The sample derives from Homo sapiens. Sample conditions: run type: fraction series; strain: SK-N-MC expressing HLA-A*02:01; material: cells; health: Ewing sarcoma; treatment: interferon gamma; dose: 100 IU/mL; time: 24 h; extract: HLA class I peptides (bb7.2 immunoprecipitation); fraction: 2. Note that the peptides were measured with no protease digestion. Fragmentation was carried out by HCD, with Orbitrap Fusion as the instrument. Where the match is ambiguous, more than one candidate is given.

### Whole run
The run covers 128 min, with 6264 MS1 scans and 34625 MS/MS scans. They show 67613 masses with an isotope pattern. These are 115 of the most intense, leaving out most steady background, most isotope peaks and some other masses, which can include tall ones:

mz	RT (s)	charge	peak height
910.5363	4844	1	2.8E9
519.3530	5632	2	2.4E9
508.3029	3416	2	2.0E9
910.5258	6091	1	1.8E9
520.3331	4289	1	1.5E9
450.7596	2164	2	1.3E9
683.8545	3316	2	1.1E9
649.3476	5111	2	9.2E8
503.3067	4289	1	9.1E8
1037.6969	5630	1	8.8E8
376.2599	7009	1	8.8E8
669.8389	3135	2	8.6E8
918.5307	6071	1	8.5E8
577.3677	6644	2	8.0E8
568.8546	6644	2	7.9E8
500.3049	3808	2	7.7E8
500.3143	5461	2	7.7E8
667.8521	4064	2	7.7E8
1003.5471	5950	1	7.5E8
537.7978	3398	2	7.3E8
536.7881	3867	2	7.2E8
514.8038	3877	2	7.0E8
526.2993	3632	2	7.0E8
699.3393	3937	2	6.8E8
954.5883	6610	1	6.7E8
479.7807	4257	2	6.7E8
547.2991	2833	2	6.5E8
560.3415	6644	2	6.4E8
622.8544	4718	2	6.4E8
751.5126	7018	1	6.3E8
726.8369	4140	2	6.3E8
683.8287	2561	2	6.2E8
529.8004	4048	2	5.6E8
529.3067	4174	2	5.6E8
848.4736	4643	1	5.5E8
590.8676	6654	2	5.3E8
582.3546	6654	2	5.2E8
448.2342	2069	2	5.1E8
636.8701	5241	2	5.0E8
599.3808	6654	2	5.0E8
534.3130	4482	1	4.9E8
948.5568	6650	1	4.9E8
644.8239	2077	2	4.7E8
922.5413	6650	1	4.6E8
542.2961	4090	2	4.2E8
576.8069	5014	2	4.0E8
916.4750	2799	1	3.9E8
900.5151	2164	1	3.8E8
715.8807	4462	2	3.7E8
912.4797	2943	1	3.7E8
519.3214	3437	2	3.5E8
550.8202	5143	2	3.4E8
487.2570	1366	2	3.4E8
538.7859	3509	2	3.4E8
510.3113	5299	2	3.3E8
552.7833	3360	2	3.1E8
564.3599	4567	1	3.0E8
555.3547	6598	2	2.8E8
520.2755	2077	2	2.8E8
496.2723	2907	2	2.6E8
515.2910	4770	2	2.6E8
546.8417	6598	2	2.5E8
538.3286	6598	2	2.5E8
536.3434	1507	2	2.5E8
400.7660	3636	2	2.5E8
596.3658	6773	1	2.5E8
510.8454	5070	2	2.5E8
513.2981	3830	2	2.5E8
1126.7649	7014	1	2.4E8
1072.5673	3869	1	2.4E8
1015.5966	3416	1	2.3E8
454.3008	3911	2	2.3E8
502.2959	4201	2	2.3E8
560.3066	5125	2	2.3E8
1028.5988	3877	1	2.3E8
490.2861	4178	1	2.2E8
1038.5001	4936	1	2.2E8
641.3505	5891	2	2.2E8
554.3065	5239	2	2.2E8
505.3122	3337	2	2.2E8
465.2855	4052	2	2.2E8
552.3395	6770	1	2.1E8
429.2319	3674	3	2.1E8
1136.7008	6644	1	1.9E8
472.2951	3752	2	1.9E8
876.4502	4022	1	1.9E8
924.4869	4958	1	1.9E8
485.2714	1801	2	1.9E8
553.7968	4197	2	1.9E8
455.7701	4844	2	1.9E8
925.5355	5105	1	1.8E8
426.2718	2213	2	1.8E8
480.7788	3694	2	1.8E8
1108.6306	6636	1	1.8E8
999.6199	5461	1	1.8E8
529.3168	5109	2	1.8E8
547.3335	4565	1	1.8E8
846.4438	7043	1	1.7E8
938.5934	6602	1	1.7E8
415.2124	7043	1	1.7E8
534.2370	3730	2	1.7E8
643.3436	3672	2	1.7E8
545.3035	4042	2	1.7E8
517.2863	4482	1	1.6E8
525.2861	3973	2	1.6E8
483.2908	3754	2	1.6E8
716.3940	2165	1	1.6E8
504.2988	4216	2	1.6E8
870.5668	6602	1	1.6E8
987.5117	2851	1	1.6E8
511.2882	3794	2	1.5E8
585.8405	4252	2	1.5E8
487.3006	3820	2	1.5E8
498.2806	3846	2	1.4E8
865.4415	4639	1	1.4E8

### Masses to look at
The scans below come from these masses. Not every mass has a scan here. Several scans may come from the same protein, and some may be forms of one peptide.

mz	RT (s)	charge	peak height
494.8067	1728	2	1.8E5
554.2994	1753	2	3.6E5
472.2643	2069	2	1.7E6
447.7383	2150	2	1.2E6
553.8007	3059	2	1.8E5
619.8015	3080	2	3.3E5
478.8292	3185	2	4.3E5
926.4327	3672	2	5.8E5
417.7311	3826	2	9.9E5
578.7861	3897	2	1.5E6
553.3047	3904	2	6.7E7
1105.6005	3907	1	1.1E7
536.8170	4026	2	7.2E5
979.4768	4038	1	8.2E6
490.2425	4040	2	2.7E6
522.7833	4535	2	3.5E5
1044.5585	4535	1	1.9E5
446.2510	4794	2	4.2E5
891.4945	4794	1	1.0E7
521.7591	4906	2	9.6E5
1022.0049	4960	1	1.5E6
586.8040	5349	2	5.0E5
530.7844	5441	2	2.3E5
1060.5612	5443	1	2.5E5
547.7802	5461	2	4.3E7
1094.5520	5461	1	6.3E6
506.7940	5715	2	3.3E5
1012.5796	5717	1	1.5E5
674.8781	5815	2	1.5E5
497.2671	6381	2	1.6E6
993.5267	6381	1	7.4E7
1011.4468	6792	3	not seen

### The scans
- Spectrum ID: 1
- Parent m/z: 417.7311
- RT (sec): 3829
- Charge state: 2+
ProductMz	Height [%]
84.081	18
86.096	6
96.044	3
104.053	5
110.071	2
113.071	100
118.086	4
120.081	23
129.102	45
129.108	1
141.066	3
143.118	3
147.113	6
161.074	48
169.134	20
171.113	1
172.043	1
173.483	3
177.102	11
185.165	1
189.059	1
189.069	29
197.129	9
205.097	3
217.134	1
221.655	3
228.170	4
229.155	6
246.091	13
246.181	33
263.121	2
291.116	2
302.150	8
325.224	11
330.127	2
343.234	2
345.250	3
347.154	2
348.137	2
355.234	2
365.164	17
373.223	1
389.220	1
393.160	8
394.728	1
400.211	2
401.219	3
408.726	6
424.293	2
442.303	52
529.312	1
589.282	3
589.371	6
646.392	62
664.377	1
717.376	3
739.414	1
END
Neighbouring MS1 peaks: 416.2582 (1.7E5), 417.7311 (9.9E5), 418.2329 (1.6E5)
Peak identities:
84.081,immonium K-NH3
104.053,immonium M
118.086,y1
120.081,immonium F
161.074,a2
169.134,int(PV-CO)
177.102,int(GF-CO)
189.069,b2
197.129,int(PV)
205.097,int(GF)
221.655,y4^2
228.170,y2-H2O
229.155,y2-NH3
246.091,b3
246.181,y2
302.150,int(GFP)
325.224,int(PVK)
345.250,y3
365.164,a4
389.220,y7^2
393.160,b4
401.219,int(GFPV)
408.726,p-H2O^2
424.293,y4-H2O
442.303,y4
589.282,b6
589.371,y5
646.392,y6
717.376,b7
Suggested sequence: GMGFPVKV [very strong, 99%]
From: General transcription factor II-I (GTF2I, P78347)

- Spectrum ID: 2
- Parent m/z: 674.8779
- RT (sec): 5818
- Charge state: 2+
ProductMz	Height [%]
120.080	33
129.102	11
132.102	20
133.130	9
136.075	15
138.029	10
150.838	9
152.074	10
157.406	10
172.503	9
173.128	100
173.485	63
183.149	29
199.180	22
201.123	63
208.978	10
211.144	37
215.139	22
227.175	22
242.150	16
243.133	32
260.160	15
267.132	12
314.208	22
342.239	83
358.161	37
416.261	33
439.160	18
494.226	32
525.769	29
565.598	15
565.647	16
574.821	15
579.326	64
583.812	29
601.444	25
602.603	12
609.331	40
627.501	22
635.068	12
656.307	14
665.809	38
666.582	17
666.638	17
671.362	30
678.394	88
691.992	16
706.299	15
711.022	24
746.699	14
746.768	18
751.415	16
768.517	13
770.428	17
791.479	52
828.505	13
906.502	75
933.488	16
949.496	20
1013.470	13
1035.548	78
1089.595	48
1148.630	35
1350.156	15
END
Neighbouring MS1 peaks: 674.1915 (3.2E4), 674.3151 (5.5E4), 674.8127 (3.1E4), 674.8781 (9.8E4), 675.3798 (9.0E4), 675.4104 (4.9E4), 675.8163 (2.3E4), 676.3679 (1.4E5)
Peak identities:
132.102,y1
136.075,immonium Y
173.128,a2
199.180,int(LL-CO)
201.123,b2
227.175,int(LL)
242.150,y2-H2O
243.133,y2-NH3
260.160,y2
314.208,b3
358.161,int(LED)
416.261,y3
574.821,y9^2
579.326,y4
609.331,b10^2
671.362,b6
678.394,y5
770.428,b7
791.479,y6
906.502,y7
933.488,b8
1035.548,y8
1089.595,b9
1148.630,y9
Suggested sequence: SLLEDIVYRQL [very strong, 99%]
From: Polypeptide N-acetylgalactosaminyltransferase 17 (GALNT17, Q6IS24)

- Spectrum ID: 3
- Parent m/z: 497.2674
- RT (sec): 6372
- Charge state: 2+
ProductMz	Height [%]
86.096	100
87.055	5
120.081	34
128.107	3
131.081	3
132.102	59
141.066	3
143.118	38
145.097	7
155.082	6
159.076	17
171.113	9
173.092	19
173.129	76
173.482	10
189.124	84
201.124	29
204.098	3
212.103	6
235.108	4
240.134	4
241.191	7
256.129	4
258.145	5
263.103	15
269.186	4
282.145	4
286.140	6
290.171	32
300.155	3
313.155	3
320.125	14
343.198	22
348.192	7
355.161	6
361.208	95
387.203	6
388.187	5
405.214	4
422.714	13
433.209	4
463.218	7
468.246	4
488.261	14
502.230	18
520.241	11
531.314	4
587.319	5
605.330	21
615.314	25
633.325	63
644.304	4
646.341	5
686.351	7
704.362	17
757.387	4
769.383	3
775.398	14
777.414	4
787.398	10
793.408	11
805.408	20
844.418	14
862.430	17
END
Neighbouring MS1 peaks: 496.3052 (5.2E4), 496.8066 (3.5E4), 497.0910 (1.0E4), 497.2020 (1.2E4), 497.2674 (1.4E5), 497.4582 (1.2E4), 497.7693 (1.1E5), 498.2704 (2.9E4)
Peak identities:
86.096,immonium L/I
120.081,immonium F
131.081,int(TG-CO)
132.102,y1
141.066,int(TG-H2O)
145.097,int(AT-CO)
155.082,int(AT-H2O)
159.076,int(TG)
171.113,y2-H2O
173.092,int(AT)
173.129,a2
189.124,y2
201.124,b2
235.108,int(FD-CO)
263.103,int(FD)
286.140,int(DGI)
290.171,y3
320.125,int(FDG)
343.198,y4-H2O
348.192,b3
361.208,y4
433.209,int(LFDG)
463.218,b4
488.261,p-H2O^2
502.230,b5-H2O
520.241,b5
531.314,y6
605.330,a6
615.314,b6-H2O
633.325,b6
646.341,y7
686.351,b7-H2O
704.362,b7
775.398,y8-H2O
777.414,a8
787.398,b8-H2O
793.408,y8
805.408,b8
844.418,b9-H2O
862.430,b9
Suggested sequence: SLFDGIATGL [very strong, 99%]
From: DNA (cytosine-5)-methyltransferase 3A (DNMT3A, Q9Y6K1)

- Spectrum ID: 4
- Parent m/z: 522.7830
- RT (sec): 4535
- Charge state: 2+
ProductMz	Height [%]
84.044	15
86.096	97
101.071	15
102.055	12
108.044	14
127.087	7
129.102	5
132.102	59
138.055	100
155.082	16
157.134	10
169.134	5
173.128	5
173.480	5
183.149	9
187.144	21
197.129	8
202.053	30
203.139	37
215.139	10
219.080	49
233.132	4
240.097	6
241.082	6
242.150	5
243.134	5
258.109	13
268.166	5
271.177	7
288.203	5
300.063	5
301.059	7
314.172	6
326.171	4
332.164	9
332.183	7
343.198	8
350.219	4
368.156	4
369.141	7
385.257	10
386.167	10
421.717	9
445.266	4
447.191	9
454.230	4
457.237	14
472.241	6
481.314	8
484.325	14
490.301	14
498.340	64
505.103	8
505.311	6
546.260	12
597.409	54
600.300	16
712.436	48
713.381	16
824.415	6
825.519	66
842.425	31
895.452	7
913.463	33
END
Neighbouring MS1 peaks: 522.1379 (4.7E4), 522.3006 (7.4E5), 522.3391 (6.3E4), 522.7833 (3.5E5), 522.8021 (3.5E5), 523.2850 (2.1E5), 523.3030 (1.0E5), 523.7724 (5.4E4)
Peak identities:
84.044,immonium E-H2O
86.096,immonium L/I
101.071,immonium Q
102.055,immonium E
132.102,y1
187.144,a2
197.129,b2-H2O
203.139,y2
215.139,b2
314.172,y3-H2O
326.171,b3-NH3
332.183,y3
343.198,b3
368.156,int(QEQ-H2O)
386.167,int(QEQ)
445.266,y4
454.230,b4-H2O
472.241,b4
600.300,b5
713.381,b6
824.415,b7-H2O
842.425,b7
895.452,b8-H2O
913.463,b8
Suggested sequence: TLQEQIEAI [very strong, 99%]
From: Splicing factor 3A subunit 1 (SF3A1, Q15459)

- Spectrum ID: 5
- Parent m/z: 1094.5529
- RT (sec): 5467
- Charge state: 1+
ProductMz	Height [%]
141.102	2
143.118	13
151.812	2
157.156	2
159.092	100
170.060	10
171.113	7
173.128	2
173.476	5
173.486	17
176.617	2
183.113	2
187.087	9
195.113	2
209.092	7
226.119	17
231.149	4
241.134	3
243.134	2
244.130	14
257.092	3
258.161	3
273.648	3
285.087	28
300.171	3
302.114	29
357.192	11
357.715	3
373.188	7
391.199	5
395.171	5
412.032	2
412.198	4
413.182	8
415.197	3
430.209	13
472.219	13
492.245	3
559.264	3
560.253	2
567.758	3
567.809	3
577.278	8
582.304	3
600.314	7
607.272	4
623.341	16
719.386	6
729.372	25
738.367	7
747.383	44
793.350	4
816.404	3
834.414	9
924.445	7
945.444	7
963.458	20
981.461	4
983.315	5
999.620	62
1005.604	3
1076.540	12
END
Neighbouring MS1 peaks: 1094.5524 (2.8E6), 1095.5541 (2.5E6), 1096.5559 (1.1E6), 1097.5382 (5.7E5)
Peak identities:
143.118,a2
159.092,immonium W
171.113,b2
243.134,y2-H2O
244.130,int(DK)
300.171,int(LW)
302.114,int(WD)
357.192,b3
391.199,int(DKF)
415.197,int(LWD)
430.209,int(WDK)
472.219,b4
492.245,int(KFSE)
577.278,int(WDKF)
582.304,b5-H2O
600.314,b5
623.341,y5
719.386,a6
729.372,b6-H2O
738.367,y6
747.383,b6
816.404,b7-H2O
834.414,b7
924.445,y7
945.444,b8-H2O
963.458,b8
1076.540,p-H2O
Suggested sequence: GLWDKFSEL [very strong, 99%]
From: Retinoic acid receptor gamma (RARG, P13631) (or a close relative)

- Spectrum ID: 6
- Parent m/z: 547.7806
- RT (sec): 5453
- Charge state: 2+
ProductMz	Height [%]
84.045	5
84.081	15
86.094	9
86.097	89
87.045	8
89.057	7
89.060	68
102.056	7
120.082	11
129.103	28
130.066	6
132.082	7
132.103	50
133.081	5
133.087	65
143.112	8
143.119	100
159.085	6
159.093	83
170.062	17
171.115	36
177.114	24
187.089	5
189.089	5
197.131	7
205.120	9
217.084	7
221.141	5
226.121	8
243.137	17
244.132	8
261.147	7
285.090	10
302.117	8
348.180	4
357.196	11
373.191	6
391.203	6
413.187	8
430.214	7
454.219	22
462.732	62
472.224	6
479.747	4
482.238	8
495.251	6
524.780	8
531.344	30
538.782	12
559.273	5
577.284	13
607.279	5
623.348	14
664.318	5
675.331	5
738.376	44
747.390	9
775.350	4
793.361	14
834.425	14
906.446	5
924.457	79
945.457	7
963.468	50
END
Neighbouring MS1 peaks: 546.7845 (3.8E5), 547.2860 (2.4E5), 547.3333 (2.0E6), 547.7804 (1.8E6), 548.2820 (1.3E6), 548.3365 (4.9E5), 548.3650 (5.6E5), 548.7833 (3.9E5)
The same neutral mass as scan 5, at another charge and at about the same time. The peaks in common include that scan's b3, b4, b6, b7, b8, y5, y6 and y7.
Peak identities:
84.045,immonium E-H2O
84.081,immonium K-NH3
86.097,immonium L/I
102.056,immonium E
120.082,immonium F
132.103,y1
143.119,a2
159.093,immonium W
171.115,b2
189.089,int(SE-CO)
217.084,int(SE)
243.137,y2-H2O
244.132,int(DK)
261.147,y2
302.117,int(WD)
348.180,y3
357.196,b3
391.203,int(DKF)
430.214,int(WDK)
454.219,y7-NH3^2
462.732,y7^2
472.224,b4
482.238,b8^2
495.251,y4
538.782,p-H2O^2
577.284,int(WDKF)
623.348,y5
738.376,y6
747.390,b6
834.425,b7
906.446,y7-H2O
924.457,y7
945.457,b8-H2O
963.468,b8
Suggested sequence: GLWDKFSEL [very strong, 99%]
From: Retinoic acid receptor gamma (RARG, P13631) (or a close relative)

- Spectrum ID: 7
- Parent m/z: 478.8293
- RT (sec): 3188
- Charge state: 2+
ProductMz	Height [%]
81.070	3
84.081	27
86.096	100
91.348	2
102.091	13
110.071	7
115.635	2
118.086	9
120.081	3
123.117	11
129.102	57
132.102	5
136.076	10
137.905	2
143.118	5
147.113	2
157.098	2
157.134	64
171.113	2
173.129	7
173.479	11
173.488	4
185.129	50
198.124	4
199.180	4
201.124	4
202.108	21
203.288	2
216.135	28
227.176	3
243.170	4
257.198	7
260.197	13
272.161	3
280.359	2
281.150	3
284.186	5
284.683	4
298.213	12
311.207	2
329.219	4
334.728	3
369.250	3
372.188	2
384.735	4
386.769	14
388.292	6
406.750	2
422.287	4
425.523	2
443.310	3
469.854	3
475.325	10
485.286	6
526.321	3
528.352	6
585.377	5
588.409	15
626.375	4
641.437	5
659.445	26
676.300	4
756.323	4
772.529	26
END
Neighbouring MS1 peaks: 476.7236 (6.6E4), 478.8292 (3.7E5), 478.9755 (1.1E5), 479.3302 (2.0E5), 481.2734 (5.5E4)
Peak identities:
84.081,immonium K-NH3
86.096,immonium L/I
132.102,y1
157.134,a2
173.129,int(LS-CO)
185.129,b2
198.124,int(SK-H2O)
199.180,int(LL-CO)
201.124,int(LS)
216.135,int(SK)
227.176,int(LL)
243.170,y2-NH3
257.198,int(KK)
260.197,y2
272.161,int(ALS)
298.213,b3
311.207,int(LSK-H2O)
329.219,int(LSK)
369.250,b4
386.769,y7^2
388.292,y3
443.310,y8^2
475.325,y4
588.409,y5
641.437,y6-H2O
659.445,y6
772.529,y7
Suggested sequence: ALLALSKKL [very strong, 99%]
From: Centrosomal protein of 104 kDa (CEP104, O60308)

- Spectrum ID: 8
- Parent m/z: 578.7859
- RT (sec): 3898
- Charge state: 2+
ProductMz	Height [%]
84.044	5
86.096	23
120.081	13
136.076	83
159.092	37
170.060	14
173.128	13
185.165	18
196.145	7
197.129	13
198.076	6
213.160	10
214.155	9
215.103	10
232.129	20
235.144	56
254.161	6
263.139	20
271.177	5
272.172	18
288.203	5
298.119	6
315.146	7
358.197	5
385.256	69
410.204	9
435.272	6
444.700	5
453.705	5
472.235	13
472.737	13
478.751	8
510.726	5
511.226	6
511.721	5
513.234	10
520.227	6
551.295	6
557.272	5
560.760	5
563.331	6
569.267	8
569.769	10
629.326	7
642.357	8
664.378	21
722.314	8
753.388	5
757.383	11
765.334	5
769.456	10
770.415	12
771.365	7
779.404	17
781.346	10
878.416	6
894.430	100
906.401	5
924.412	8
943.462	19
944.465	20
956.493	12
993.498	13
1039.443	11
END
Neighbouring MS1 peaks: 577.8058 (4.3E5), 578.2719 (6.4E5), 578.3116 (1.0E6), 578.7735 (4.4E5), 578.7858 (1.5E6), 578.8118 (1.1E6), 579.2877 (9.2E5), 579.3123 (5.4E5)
Peak identities:
84.044,immonium Q-NH3
86.096,immonium L/I
120.081,immonium F
136.076,immonium Y
215.103,int(VD)
235.144,a2
263.139,b2
271.177,y2-NH3
288.203,y2
435.272,y3
563.331,y4
664.378,y5
779.404,y6
894.430,y7
993.498,y8
Suggested sequence: YVDDTQFLR [very strong, 99%]
From: HLA class I histocompatibility antigen, alpha chain F (HLA-F, P30511)
Likely interfering peptide: IVWQEDPRL, charge 2, m/z 578.31; its peaks: b2 213.160, y3 385.256, y5 629.326, y6 757.383, b6 771.365, y7 943.462

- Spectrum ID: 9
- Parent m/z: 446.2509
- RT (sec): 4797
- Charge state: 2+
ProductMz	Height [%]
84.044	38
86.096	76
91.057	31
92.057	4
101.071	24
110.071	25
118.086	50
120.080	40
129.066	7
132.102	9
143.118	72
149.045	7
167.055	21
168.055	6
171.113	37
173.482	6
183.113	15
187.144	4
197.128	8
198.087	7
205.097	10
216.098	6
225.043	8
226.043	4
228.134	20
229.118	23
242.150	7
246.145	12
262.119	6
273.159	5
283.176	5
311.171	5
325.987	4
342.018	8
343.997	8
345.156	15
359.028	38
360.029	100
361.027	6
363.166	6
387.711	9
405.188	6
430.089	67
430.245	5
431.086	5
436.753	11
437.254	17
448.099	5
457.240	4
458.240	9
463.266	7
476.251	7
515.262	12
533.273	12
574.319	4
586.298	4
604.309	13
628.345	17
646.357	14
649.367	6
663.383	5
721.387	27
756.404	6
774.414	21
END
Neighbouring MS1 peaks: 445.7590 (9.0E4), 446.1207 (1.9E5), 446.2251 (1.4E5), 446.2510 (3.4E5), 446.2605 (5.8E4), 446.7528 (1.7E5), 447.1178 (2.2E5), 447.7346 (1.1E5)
Peak identities:
84.044,immonium Q-NH3
86.096,immonium L/I
101.071,immonium Q
118.086,y1
120.080,immonium F
143.118,a2
171.113,b2
198.087,int(GGT-H2O)
205.097,int(FG)
216.098,int(GGT)
228.134,y2-H2O
229.118,y2-NH3
242.150,int(LQ)
246.145,y2
262.119,int(FGG)
363.166,int(FGGT)
515.262,b6-H2O
533.273,b6
574.319,y6
628.345,b7-H2O
646.357,b7
721.387,y7
756.404,b8-H2O
774.414,b8
Suggested sequence: AVFGGTLQV [very strong, 99%]
From: Volume-regulated anion channel subunit LRRC8A (LRRC8A, Q8IWT6)

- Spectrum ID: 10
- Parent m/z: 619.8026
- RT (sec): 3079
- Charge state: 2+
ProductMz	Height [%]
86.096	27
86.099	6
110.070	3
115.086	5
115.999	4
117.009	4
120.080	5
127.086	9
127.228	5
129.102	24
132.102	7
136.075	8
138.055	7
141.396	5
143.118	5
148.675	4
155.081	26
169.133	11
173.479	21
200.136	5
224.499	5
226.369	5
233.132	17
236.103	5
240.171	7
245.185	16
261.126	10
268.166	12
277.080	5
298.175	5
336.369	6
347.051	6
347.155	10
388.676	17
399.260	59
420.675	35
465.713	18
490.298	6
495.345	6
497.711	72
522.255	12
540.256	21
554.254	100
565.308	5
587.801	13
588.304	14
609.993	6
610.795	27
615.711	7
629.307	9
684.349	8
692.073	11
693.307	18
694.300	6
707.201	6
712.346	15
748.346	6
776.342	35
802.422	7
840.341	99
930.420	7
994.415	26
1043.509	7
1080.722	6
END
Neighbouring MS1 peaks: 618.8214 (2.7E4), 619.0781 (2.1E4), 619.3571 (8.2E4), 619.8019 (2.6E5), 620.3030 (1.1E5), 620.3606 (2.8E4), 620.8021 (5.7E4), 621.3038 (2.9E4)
Peak identities: none
Suggested sequence: no confident match

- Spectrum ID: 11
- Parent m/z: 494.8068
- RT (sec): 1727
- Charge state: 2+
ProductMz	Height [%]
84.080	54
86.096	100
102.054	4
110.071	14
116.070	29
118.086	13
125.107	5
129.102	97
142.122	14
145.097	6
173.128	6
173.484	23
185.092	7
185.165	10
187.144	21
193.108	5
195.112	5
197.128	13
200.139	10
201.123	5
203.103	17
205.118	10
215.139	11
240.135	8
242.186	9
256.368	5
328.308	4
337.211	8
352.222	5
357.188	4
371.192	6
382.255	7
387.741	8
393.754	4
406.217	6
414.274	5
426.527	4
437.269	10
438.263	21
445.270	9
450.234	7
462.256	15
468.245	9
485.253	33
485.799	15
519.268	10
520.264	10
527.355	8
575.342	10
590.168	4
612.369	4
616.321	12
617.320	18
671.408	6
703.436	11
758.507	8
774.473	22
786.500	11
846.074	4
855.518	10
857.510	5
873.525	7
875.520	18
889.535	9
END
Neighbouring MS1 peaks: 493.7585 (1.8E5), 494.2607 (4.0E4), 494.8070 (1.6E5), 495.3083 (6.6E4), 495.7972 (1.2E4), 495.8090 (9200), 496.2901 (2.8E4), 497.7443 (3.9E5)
Peak identities:
84.080,immonium K-NH3
86.096,immonium L/I
102.054,immonium E
118.086,y1
187.144,a2
197.128,b2-H2O
205.118,y2
215.139,b2
352.222,y6^2
387.741,y7^2
414.274,b4
438.263,y8^2
462.256,y4
485.799,p-H2O^2
527.355,b5
575.342,y5
703.436,y6
774.473,y7
857.510,y8-H2O
875.520,y8
Suggested sequence: ITAKIKESV [very strong, 99%]
From: E3 ubiquitin-protein ligase TRIM22 (TRIM22, Q8IYM9)

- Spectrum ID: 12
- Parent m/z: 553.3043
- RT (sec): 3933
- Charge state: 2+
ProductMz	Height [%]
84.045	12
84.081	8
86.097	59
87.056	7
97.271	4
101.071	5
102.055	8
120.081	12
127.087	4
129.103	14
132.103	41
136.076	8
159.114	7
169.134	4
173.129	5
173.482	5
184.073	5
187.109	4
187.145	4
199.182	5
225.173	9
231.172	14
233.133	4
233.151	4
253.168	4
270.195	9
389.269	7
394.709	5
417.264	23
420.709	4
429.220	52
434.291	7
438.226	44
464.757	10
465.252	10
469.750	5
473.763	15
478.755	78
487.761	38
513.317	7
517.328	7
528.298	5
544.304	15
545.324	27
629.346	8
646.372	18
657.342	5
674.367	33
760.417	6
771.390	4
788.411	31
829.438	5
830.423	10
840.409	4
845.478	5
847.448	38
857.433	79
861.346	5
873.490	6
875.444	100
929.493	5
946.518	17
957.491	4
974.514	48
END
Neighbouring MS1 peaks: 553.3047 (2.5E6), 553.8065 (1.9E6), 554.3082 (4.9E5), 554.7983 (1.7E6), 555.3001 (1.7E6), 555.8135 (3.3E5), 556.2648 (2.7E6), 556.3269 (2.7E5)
Peak identities:
84.045,immonium E-H2O
86.097,immonium L/I
87.056,immonium N
101.071,immonium Q
102.055,immonium E
120.081,immonium F
132.103,y1
159.114,int(SV-CO)
187.109,int(SV)
231.172,y2
253.168,b2-NH3
270.195,b2
389.269,a3
394.709,b6^2
417.264,b3
429.220,b7-H2O^2
438.226,b7^2
478.755,b8-H2O^2
487.761,b8^2
517.328,a4
528.298,b4-NH3
544.304,p-H2O^2
545.324,b4
646.372,a5
657.342,b5-NH3
674.367,b5
760.417,a6
771.390,b6-NH3
788.411,b6
847.448,a7
857.433,b7-H2O
875.444,b7
946.518,a8
957.491,b8-NH3
974.514,b8
Suggested sequence: RLFQENSVL [very strong, 99%]
From: Renin receptor (ATP6AP2, O75787)

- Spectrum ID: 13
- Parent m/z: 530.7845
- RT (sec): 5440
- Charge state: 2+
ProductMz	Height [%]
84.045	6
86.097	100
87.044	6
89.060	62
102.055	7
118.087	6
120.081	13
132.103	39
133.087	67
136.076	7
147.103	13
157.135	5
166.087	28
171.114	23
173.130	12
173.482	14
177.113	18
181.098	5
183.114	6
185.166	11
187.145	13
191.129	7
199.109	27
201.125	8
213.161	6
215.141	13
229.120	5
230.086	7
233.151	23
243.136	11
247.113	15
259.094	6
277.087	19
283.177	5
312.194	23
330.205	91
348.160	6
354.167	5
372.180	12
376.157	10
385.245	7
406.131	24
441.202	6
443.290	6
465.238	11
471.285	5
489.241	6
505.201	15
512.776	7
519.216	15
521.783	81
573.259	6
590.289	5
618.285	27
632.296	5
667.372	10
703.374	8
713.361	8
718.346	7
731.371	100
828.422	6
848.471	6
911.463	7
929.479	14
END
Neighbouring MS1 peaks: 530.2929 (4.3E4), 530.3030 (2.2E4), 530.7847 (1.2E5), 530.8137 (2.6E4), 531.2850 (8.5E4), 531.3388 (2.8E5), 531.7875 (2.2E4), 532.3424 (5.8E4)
Peak identities:
84.045,immonium E-H2O
86.097,immonium L/I
102.055,immonium E
132.103,y1
171.114,int(PT-CO)
181.098,int(PT-H2O)
183.114,b2-CH4SO
199.109,int(PT)
215.141,y2-H2O
233.151,y2
243.136,int(EL)
247.113,b2
259.094,int(EE)
277.087,int(M(+15.99)E)
312.194,y3-H2O
330.205,y3
348.160,a3
354.167,int(EEL-H2O)
372.180,int(EEL)
376.157,b3
406.131,int(M(+15.99)EE)
441.202,b4-CH4SO
443.290,y4
505.201,b4
519.216,int(M(+15.99)EEL)
521.783,p-H2O^2
590.289,a5
618.285,b5
667.372,b6-CH4SO
703.374,a6
713.361,b6-H2O
731.371,b6
828.422,b7
911.463,b8-H2O
929.479,b8
Suggested sequence: VM(+15.99)EELLPTL [very strong, 99%]
From: Protein Niban 1 (NIBAN1, Q9BZQ8)

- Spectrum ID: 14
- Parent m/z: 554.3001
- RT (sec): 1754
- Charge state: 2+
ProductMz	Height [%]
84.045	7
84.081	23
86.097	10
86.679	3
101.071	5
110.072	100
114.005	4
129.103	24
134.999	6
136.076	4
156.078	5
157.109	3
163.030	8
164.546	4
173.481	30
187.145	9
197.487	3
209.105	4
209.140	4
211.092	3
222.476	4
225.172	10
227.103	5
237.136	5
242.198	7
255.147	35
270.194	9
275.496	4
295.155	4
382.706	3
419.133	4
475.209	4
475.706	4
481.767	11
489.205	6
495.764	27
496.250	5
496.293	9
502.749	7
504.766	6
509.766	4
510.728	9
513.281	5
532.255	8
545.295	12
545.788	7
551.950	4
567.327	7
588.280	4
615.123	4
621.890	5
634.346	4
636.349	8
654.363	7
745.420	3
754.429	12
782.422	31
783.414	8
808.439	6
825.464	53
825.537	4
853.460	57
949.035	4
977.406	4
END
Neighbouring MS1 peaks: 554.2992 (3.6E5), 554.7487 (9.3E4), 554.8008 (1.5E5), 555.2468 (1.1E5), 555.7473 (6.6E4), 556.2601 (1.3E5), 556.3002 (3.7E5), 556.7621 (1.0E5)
Peak identities:
84.045,immonium E-H2O
86.097,immonium L/I
101.071,immonium Q
110.072,immonium H
209.105,int(AH)
227.103,int(PE)
237.136,y2-H2O
242.198,a2
255.147,y2
270.194,b2
382.706,b7-H2O^2
495.764,b9^2
496.293,b4
545.295,p-H2O^2
545.788,p-NH3^2
567.327,b5
636.349,b6-H2O
654.363,b6
754.429,a7
782.422,b7
825.464,a8
853.460,b8
Suggested sequence: RLPEASQAHV [very strong, 99%]
From: Tonsoku-like protein (TONSL, Q96HA7)

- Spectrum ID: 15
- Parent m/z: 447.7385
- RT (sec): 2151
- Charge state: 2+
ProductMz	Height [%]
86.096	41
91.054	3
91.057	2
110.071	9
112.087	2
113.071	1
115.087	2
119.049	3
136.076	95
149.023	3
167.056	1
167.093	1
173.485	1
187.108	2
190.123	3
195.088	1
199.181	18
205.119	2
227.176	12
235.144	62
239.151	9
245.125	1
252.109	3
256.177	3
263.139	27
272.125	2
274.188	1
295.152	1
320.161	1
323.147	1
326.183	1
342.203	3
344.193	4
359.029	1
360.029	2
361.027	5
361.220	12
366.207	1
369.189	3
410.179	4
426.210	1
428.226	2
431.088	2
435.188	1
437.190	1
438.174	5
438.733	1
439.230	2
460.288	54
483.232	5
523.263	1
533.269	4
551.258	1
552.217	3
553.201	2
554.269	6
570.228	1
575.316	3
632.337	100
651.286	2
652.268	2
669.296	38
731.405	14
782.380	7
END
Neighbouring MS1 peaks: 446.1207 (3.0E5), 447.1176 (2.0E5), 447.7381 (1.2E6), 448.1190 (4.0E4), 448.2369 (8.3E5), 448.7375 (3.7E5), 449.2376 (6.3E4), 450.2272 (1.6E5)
Peak identities:
112.087,immonium R-NH3
136.076,immonium Y
187.108,y2-H2O
205.119,y2
235.144,a2
256.177,int(VR)
263.139,b2
272.125,int(VGD)
320.161,b3
344.193,y3-NH3
361.220,y3
366.207,y7^2
428.226,int(GDVR)
435.188,b4
438.733,p-H2O^2
460.288,y4
575.316,y5
632.337,y6
731.405,y7
Suggested sequence: YVGDVRSV [very strong, 99%]
From: DNA (cytosine-5)-methyltransferase 3A (DNMT3A, Q9Y6K1)
Likely interfering peptide: ILDAGGHNV, charge 2, m/z 448.24; its peaks: b2 227.176, b3 342.203, y3 369.189, y4 426.210, y5 483.232, y6 554.269, y7 669.296, y8 782.380

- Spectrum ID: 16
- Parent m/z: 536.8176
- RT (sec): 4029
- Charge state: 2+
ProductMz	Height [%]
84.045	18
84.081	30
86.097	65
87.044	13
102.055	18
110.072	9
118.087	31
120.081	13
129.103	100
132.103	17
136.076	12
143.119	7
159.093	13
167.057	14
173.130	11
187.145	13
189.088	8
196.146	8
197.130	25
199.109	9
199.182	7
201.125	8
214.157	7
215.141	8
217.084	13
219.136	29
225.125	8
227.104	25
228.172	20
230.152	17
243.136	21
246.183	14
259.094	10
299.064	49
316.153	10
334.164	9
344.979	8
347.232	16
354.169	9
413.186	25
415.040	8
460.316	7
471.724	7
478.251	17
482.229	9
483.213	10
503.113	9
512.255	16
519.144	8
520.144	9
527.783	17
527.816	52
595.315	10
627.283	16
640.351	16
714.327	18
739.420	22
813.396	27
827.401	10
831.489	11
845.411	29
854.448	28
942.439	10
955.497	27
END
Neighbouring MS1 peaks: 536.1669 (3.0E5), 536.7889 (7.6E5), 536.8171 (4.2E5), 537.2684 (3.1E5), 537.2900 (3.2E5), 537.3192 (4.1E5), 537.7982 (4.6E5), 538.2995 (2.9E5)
Peak identities:
84.045,immonium E-H2O
84.081,immonium K-NH3
86.097,immonium L/I
102.055,immonium E
118.087,y1
214.157,a2
225.125,b2-NH3
246.183,y2
347.232,y3
354.169,b3-NH3
460.316,y4
482.229,b4-H2O
483.213,b4-NH3
527.816,p-H2O^2
595.315,b5-H2O
831.489,y7
Suggested sequence: QLEELITKV [very strong, 99%]
From: Retinoic acid receptor gamma (RARG, P13631)
Likely interfering peptide: KVPEWVDTV, charge 2, m/z 536.79; its peaks: y2 219.136, b2 228.172, y3 334.164, b5 640.351, b6 739.420, y7 845.411, b7 854.448, b8 955.497

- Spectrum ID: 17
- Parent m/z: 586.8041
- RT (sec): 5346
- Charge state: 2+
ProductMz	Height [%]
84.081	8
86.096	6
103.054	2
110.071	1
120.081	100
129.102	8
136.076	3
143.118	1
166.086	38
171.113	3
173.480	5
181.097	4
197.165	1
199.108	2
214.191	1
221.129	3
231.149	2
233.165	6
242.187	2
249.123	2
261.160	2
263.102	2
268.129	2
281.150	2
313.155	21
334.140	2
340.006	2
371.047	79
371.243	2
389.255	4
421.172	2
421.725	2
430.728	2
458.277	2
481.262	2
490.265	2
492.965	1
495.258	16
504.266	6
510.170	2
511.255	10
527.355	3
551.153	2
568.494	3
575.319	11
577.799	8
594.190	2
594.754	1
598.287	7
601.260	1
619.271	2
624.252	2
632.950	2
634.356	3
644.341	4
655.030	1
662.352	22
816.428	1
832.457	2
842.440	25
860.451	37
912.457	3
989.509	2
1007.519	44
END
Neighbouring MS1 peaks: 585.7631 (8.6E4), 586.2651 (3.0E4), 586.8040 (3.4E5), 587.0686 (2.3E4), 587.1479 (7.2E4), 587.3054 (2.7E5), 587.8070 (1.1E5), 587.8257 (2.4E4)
Peak identities:
84.081,immonium K-NH3
86.096,immonium L/I
120.081,immonium F
166.086,y1
171.113,int(PT-CO)
181.097,int(PT-H2O)
199.108,int(PT)
214.191,a2
221.129,int(TF-CO)
233.165,int(LF-CO)
242.187,b2
249.123,int(TF)
261.160,int(LF)
263.102,int(FD)
313.155,y2
334.140,int(FDA)
371.243,b3-H2O
389.255,b3
421.172,int(FDAS)
421.725,b8-H2O^2
430.728,b8^2
495.258,b9-H2O^2
504.266,b9^2
511.255,y4
575.319,b5
577.799,p-H2O^2
598.287,y5
634.356,a6
644.341,b6-H2O
662.352,b6
832.457,a8
842.440,b8-H2O
860.451,b8
989.509,b9-H2O
1007.519,b9
Suggested sequence: KLFDASPTFF [very strong, 99%]
From: Fatty acid desaturase 3 (FADS3, Q9Y5Q0)

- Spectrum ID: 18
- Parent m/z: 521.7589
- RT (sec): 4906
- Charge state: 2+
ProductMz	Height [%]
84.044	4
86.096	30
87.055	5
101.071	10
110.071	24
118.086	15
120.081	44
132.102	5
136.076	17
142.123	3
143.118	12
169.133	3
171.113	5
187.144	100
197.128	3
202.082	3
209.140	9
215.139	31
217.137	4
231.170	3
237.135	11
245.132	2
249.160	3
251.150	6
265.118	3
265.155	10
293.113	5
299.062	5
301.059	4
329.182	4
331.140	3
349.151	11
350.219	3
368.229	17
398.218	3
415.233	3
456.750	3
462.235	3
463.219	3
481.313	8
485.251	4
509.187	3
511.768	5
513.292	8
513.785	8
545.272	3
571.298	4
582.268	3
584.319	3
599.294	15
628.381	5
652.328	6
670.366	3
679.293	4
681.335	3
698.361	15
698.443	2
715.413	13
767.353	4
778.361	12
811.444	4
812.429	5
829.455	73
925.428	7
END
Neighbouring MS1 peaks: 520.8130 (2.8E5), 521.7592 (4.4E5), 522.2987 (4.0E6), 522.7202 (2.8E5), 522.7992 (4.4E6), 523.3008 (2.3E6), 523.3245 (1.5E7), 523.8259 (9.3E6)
Peak identities:
84.044,immonium E-H2O
118.086,y1
120.081,immonium F
136.076,immonium Y
143.118,a2
171.113,b2
265.155,y2
463.219,b4
679.293,b6
778.361,b7
925.428,b8
Suggested sequence: AVYETDVFV [moderate, 80%]; something unlisted [very weak, 20%]
From: General transcription factor II-I (GTF2I, P78347) (or a close relative), if the peptide is right
Likely interfering peptide: TLNSFIHVL, charge 2, m/z 522.30; its peaks: y1 132.102, b2 215.139, y2 231.170, b3 329.182, y3 368.229, y4 481.313, y5 628.381, y6 715.413, y7 829.455

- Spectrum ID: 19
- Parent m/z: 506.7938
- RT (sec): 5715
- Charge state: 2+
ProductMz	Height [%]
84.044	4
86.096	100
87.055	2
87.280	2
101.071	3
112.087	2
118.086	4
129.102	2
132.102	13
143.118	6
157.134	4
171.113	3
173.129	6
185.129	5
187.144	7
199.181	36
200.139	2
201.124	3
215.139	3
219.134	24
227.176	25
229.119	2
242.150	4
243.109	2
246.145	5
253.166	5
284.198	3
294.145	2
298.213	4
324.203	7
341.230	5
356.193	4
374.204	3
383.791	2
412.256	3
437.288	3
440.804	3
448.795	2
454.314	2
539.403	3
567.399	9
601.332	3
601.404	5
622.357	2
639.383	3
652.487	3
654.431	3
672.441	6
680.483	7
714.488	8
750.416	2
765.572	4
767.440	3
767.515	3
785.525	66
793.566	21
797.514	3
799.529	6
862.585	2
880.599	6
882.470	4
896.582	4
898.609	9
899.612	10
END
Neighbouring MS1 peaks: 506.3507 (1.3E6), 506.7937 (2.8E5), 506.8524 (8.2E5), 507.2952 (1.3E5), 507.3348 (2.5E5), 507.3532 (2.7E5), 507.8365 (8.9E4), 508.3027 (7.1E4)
Peak identities:
84.044,immonium Q-NH3
86.096,immonium L/I
87.055,immonium N
101.071,immonium Q
132.102,y1
143.118,a2
171.113,b2
229.119,y2-NH3
246.145,y2
284.198,b3
356.193,y3-H2O
374.204,y3
412.256,b4
601.332,y5
622.357,b6-NH3
639.383,b6
750.416,b7-NH3
767.440,b7
Suggested sequence: GLLQNLQNL [very strong, 99%]
From: Volume-regulated anion channel subunit LRRC8A (LRRC8A, Q8IWT6)

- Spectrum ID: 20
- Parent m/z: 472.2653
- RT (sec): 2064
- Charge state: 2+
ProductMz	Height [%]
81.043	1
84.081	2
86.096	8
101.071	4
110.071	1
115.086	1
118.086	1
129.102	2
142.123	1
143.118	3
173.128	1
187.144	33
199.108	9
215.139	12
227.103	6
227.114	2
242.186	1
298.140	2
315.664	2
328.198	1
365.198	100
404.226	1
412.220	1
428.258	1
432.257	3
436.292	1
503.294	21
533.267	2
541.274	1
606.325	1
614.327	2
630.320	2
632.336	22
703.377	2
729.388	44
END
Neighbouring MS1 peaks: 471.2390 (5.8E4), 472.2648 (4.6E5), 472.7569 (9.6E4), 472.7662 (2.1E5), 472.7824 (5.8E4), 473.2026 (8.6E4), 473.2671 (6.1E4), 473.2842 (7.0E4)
Peak identities:
86.096,immonium L/I
118.086,y1
187.144,a2
199.108,int(PE-CO)
215.139,b2
227.103,int(PE)
298.140,int(PEA)
328.198,y3-NH3
365.198,y7^2
432.257,y4
503.294,y5
541.274,int(PEASR)
614.327,y6-H2O
632.336,y6
729.388,y7
Suggested sequence: TLPEASRAV [very strong, 99%]
From: DNA (cytosine-5)-methyltransferase 3A (DNMT3A, Q9Y6K1)

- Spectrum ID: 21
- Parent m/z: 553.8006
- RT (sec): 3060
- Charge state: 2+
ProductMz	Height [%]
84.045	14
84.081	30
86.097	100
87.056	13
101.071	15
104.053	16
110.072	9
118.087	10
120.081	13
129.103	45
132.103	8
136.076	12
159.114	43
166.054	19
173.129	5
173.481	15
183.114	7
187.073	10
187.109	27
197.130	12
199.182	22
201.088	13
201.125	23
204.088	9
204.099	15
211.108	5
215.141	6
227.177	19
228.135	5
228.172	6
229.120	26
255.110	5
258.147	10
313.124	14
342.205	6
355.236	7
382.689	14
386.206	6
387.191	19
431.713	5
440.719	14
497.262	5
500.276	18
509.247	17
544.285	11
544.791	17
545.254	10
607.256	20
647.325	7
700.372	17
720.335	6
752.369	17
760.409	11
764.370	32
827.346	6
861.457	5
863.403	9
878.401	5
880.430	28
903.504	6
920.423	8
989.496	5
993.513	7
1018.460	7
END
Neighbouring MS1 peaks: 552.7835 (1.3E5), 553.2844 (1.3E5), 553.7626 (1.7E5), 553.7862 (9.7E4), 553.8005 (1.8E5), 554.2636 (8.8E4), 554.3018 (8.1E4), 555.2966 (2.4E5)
Peak identities:
84.045,immonium Q-NH3
84.081,immonium K-NH3
86.097,immonium L/I
101.071,immonium Q
104.053,immonium M
120.081,immonium F
166.054,y1
199.182,a2
227.177,b2
313.124,y2
355.236,b3
431.713,y7-H2O^2
440.719,y7^2
497.262,y8^2
509.247,y4
752.369,y6
863.403,y7-NH3
880.430,y7
993.513,y8
Suggested sequence: ILQDKPVFM(+15.99) [very strong, 99%]
From: Ral GTPase-activating protein subunit alpha-2 (RALGAPA2, Q2PPJ7)
Likely interfering peptide: SVAEINGTMNA, charge 2, m/z 553.76; its peaks: b2 187.109, y2 204.099, b3 258.147, b4 387.191, b5 500.276, y6 607.256, y7 720.335, y9 920.423

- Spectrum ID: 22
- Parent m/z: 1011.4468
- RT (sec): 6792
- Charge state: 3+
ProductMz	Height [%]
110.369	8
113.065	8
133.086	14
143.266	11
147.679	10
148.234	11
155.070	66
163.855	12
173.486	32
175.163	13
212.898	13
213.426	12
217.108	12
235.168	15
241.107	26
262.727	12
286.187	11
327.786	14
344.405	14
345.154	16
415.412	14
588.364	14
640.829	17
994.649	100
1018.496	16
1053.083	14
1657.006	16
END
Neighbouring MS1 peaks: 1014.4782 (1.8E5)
Peak identities: none
Suggested sequence: not identified

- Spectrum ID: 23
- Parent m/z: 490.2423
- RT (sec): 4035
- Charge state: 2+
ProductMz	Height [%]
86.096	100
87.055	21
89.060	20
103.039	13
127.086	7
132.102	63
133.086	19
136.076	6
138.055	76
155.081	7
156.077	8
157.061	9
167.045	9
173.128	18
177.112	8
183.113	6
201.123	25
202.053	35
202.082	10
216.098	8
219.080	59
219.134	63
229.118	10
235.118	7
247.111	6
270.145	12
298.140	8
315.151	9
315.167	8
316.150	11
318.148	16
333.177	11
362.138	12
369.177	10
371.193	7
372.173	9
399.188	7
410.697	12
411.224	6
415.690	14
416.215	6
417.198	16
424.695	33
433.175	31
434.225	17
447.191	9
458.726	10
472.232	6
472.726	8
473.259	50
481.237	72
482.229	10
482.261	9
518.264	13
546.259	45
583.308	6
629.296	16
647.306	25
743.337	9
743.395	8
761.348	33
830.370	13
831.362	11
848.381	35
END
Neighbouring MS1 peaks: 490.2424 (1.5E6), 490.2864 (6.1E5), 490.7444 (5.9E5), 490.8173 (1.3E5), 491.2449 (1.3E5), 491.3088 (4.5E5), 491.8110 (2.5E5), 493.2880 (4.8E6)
Peak identities:
86.096,immonium L/I
87.055,immonium N
132.102,y1
155.081,b2-CH4SO
201.123,y2-H2O
202.082,int(NS)
216.098,int(TN)
219.080,b2
219.134,y2
229.118,int(DL)
247.111,int(M(+15.99)V)
315.167,y3-H2O
316.150,y3-NH3
318.148,b3
333.177,y3
362.138,int(M(+15.99)VD)
369.177,b4-CH4SO
416.215,y4-H2O
417.198,y4-NH3
433.175,b4
434.225,y4
481.237,p-H2O^2
482.261,b5-CH4SO
518.264,a5
546.259,b5
583.308,b6-CH4SO
629.296,b6-H2O
647.306,b6
743.337,b7-H2O
743.395,y7-H2O
761.348,b7
830.370,b8-H2O
831.362,b8-NH3
848.381,b8
Suggested sequence: AM(+15.99)VDLTNSL [very strong, 99%]
From: PHD finger protein 12 (PHF12, Q96QT6)

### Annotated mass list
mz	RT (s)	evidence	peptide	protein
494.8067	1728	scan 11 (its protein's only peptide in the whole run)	ITAKIKESV	TRIM22 (rests on one peptide)
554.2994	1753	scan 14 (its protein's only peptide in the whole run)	RLPEASQAHV	TONSL (rests on one peptide)
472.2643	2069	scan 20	TLPEASRAV	DNMT3A
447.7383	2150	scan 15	YVGDVRSV	DNMT3A
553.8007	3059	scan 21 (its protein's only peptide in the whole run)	ILQDKPVFM(+15.99)	RALGAPA2 (rests on one peptide)
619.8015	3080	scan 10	not assigned	-
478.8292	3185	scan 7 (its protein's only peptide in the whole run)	ALLALSKKL	CEP104 (rests on one peptide)
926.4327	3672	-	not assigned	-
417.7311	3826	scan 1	GMGFPVKV	GTF2I
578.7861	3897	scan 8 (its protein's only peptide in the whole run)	YVDDTQFLR	HLA-F (rests on one peptide)
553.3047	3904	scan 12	RLFQENSVL	ATP6AP2
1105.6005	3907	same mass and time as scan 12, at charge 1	RLFQENSVL	ATP6AP2
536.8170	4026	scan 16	QLEELITKV	RARG
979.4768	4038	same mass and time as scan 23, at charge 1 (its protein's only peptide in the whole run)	AM(+15.99)VDLTNSL	PHF12 (rests on one peptide)
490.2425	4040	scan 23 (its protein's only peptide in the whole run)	AM(+15.99)VDLTNSL	PHF12 (rests on one peptide)
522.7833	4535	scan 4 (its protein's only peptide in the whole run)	TLQEQIEAI	SF3A1 (rests on one peptide)
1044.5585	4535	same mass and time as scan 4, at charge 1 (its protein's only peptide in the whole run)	TLQEQIEAI	SF3A1 (rests on one peptide)
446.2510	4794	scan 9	AVFGGTLQV	LRRC8A
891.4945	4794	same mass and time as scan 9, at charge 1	AVFGGTLQV	LRRC8A
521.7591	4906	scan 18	AVYETDVFV (uncertain)	GTF2I (or a close relative), if the peptide is right
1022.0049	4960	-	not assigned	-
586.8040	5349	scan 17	KLFDASPTFF	FADS3
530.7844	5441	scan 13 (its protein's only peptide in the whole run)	VM(+15.99)EELLPTL	NIBAN1 (rests on one peptide)
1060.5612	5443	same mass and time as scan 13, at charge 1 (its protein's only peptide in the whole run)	VM(+15.99)EELLPTL	NIBAN1 (rests on one peptide)
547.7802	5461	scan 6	GLWDKFSEL	RARG (or a close relative)
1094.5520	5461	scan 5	GLWDKFSEL	RARG (or a close relative)
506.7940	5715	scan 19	GLLQNLQNL	LRRC8A
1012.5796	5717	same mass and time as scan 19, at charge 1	GLLQNLQNL	LRRC8A
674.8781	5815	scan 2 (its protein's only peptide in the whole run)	SLLEDIVYRQL	GALNT17 (rests on one peptide)
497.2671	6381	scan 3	SLFDGIATGL	DNMT3A
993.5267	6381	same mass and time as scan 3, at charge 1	SLFDGIATGL	DNMT3A
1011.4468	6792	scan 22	not assigned	-

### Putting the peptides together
- Scans 3, 15 and 20: 3 peptides of DNA (cytosine-5)-methyltransferase 3A (DNMT3A, Q9Y6K1). These scans cover residues 124-132, 638-647 and 683-690 of its 912 residues.
- Scans 5, 6 and 16: 2 peptides of Retinoic acid receptor gamma (RARG, P13631). These scans cover residues 185-193 and 225-233 of its 454 residues. 1 of the peptides could also come from a close relative.
- Scans 9 and 19: 2 peptides of Volume-regulated anion channel subunit LRRC8A (LRRC8A, Q8IWT6). These scans cover residues 39-47 and 705-713 of its 810 residues.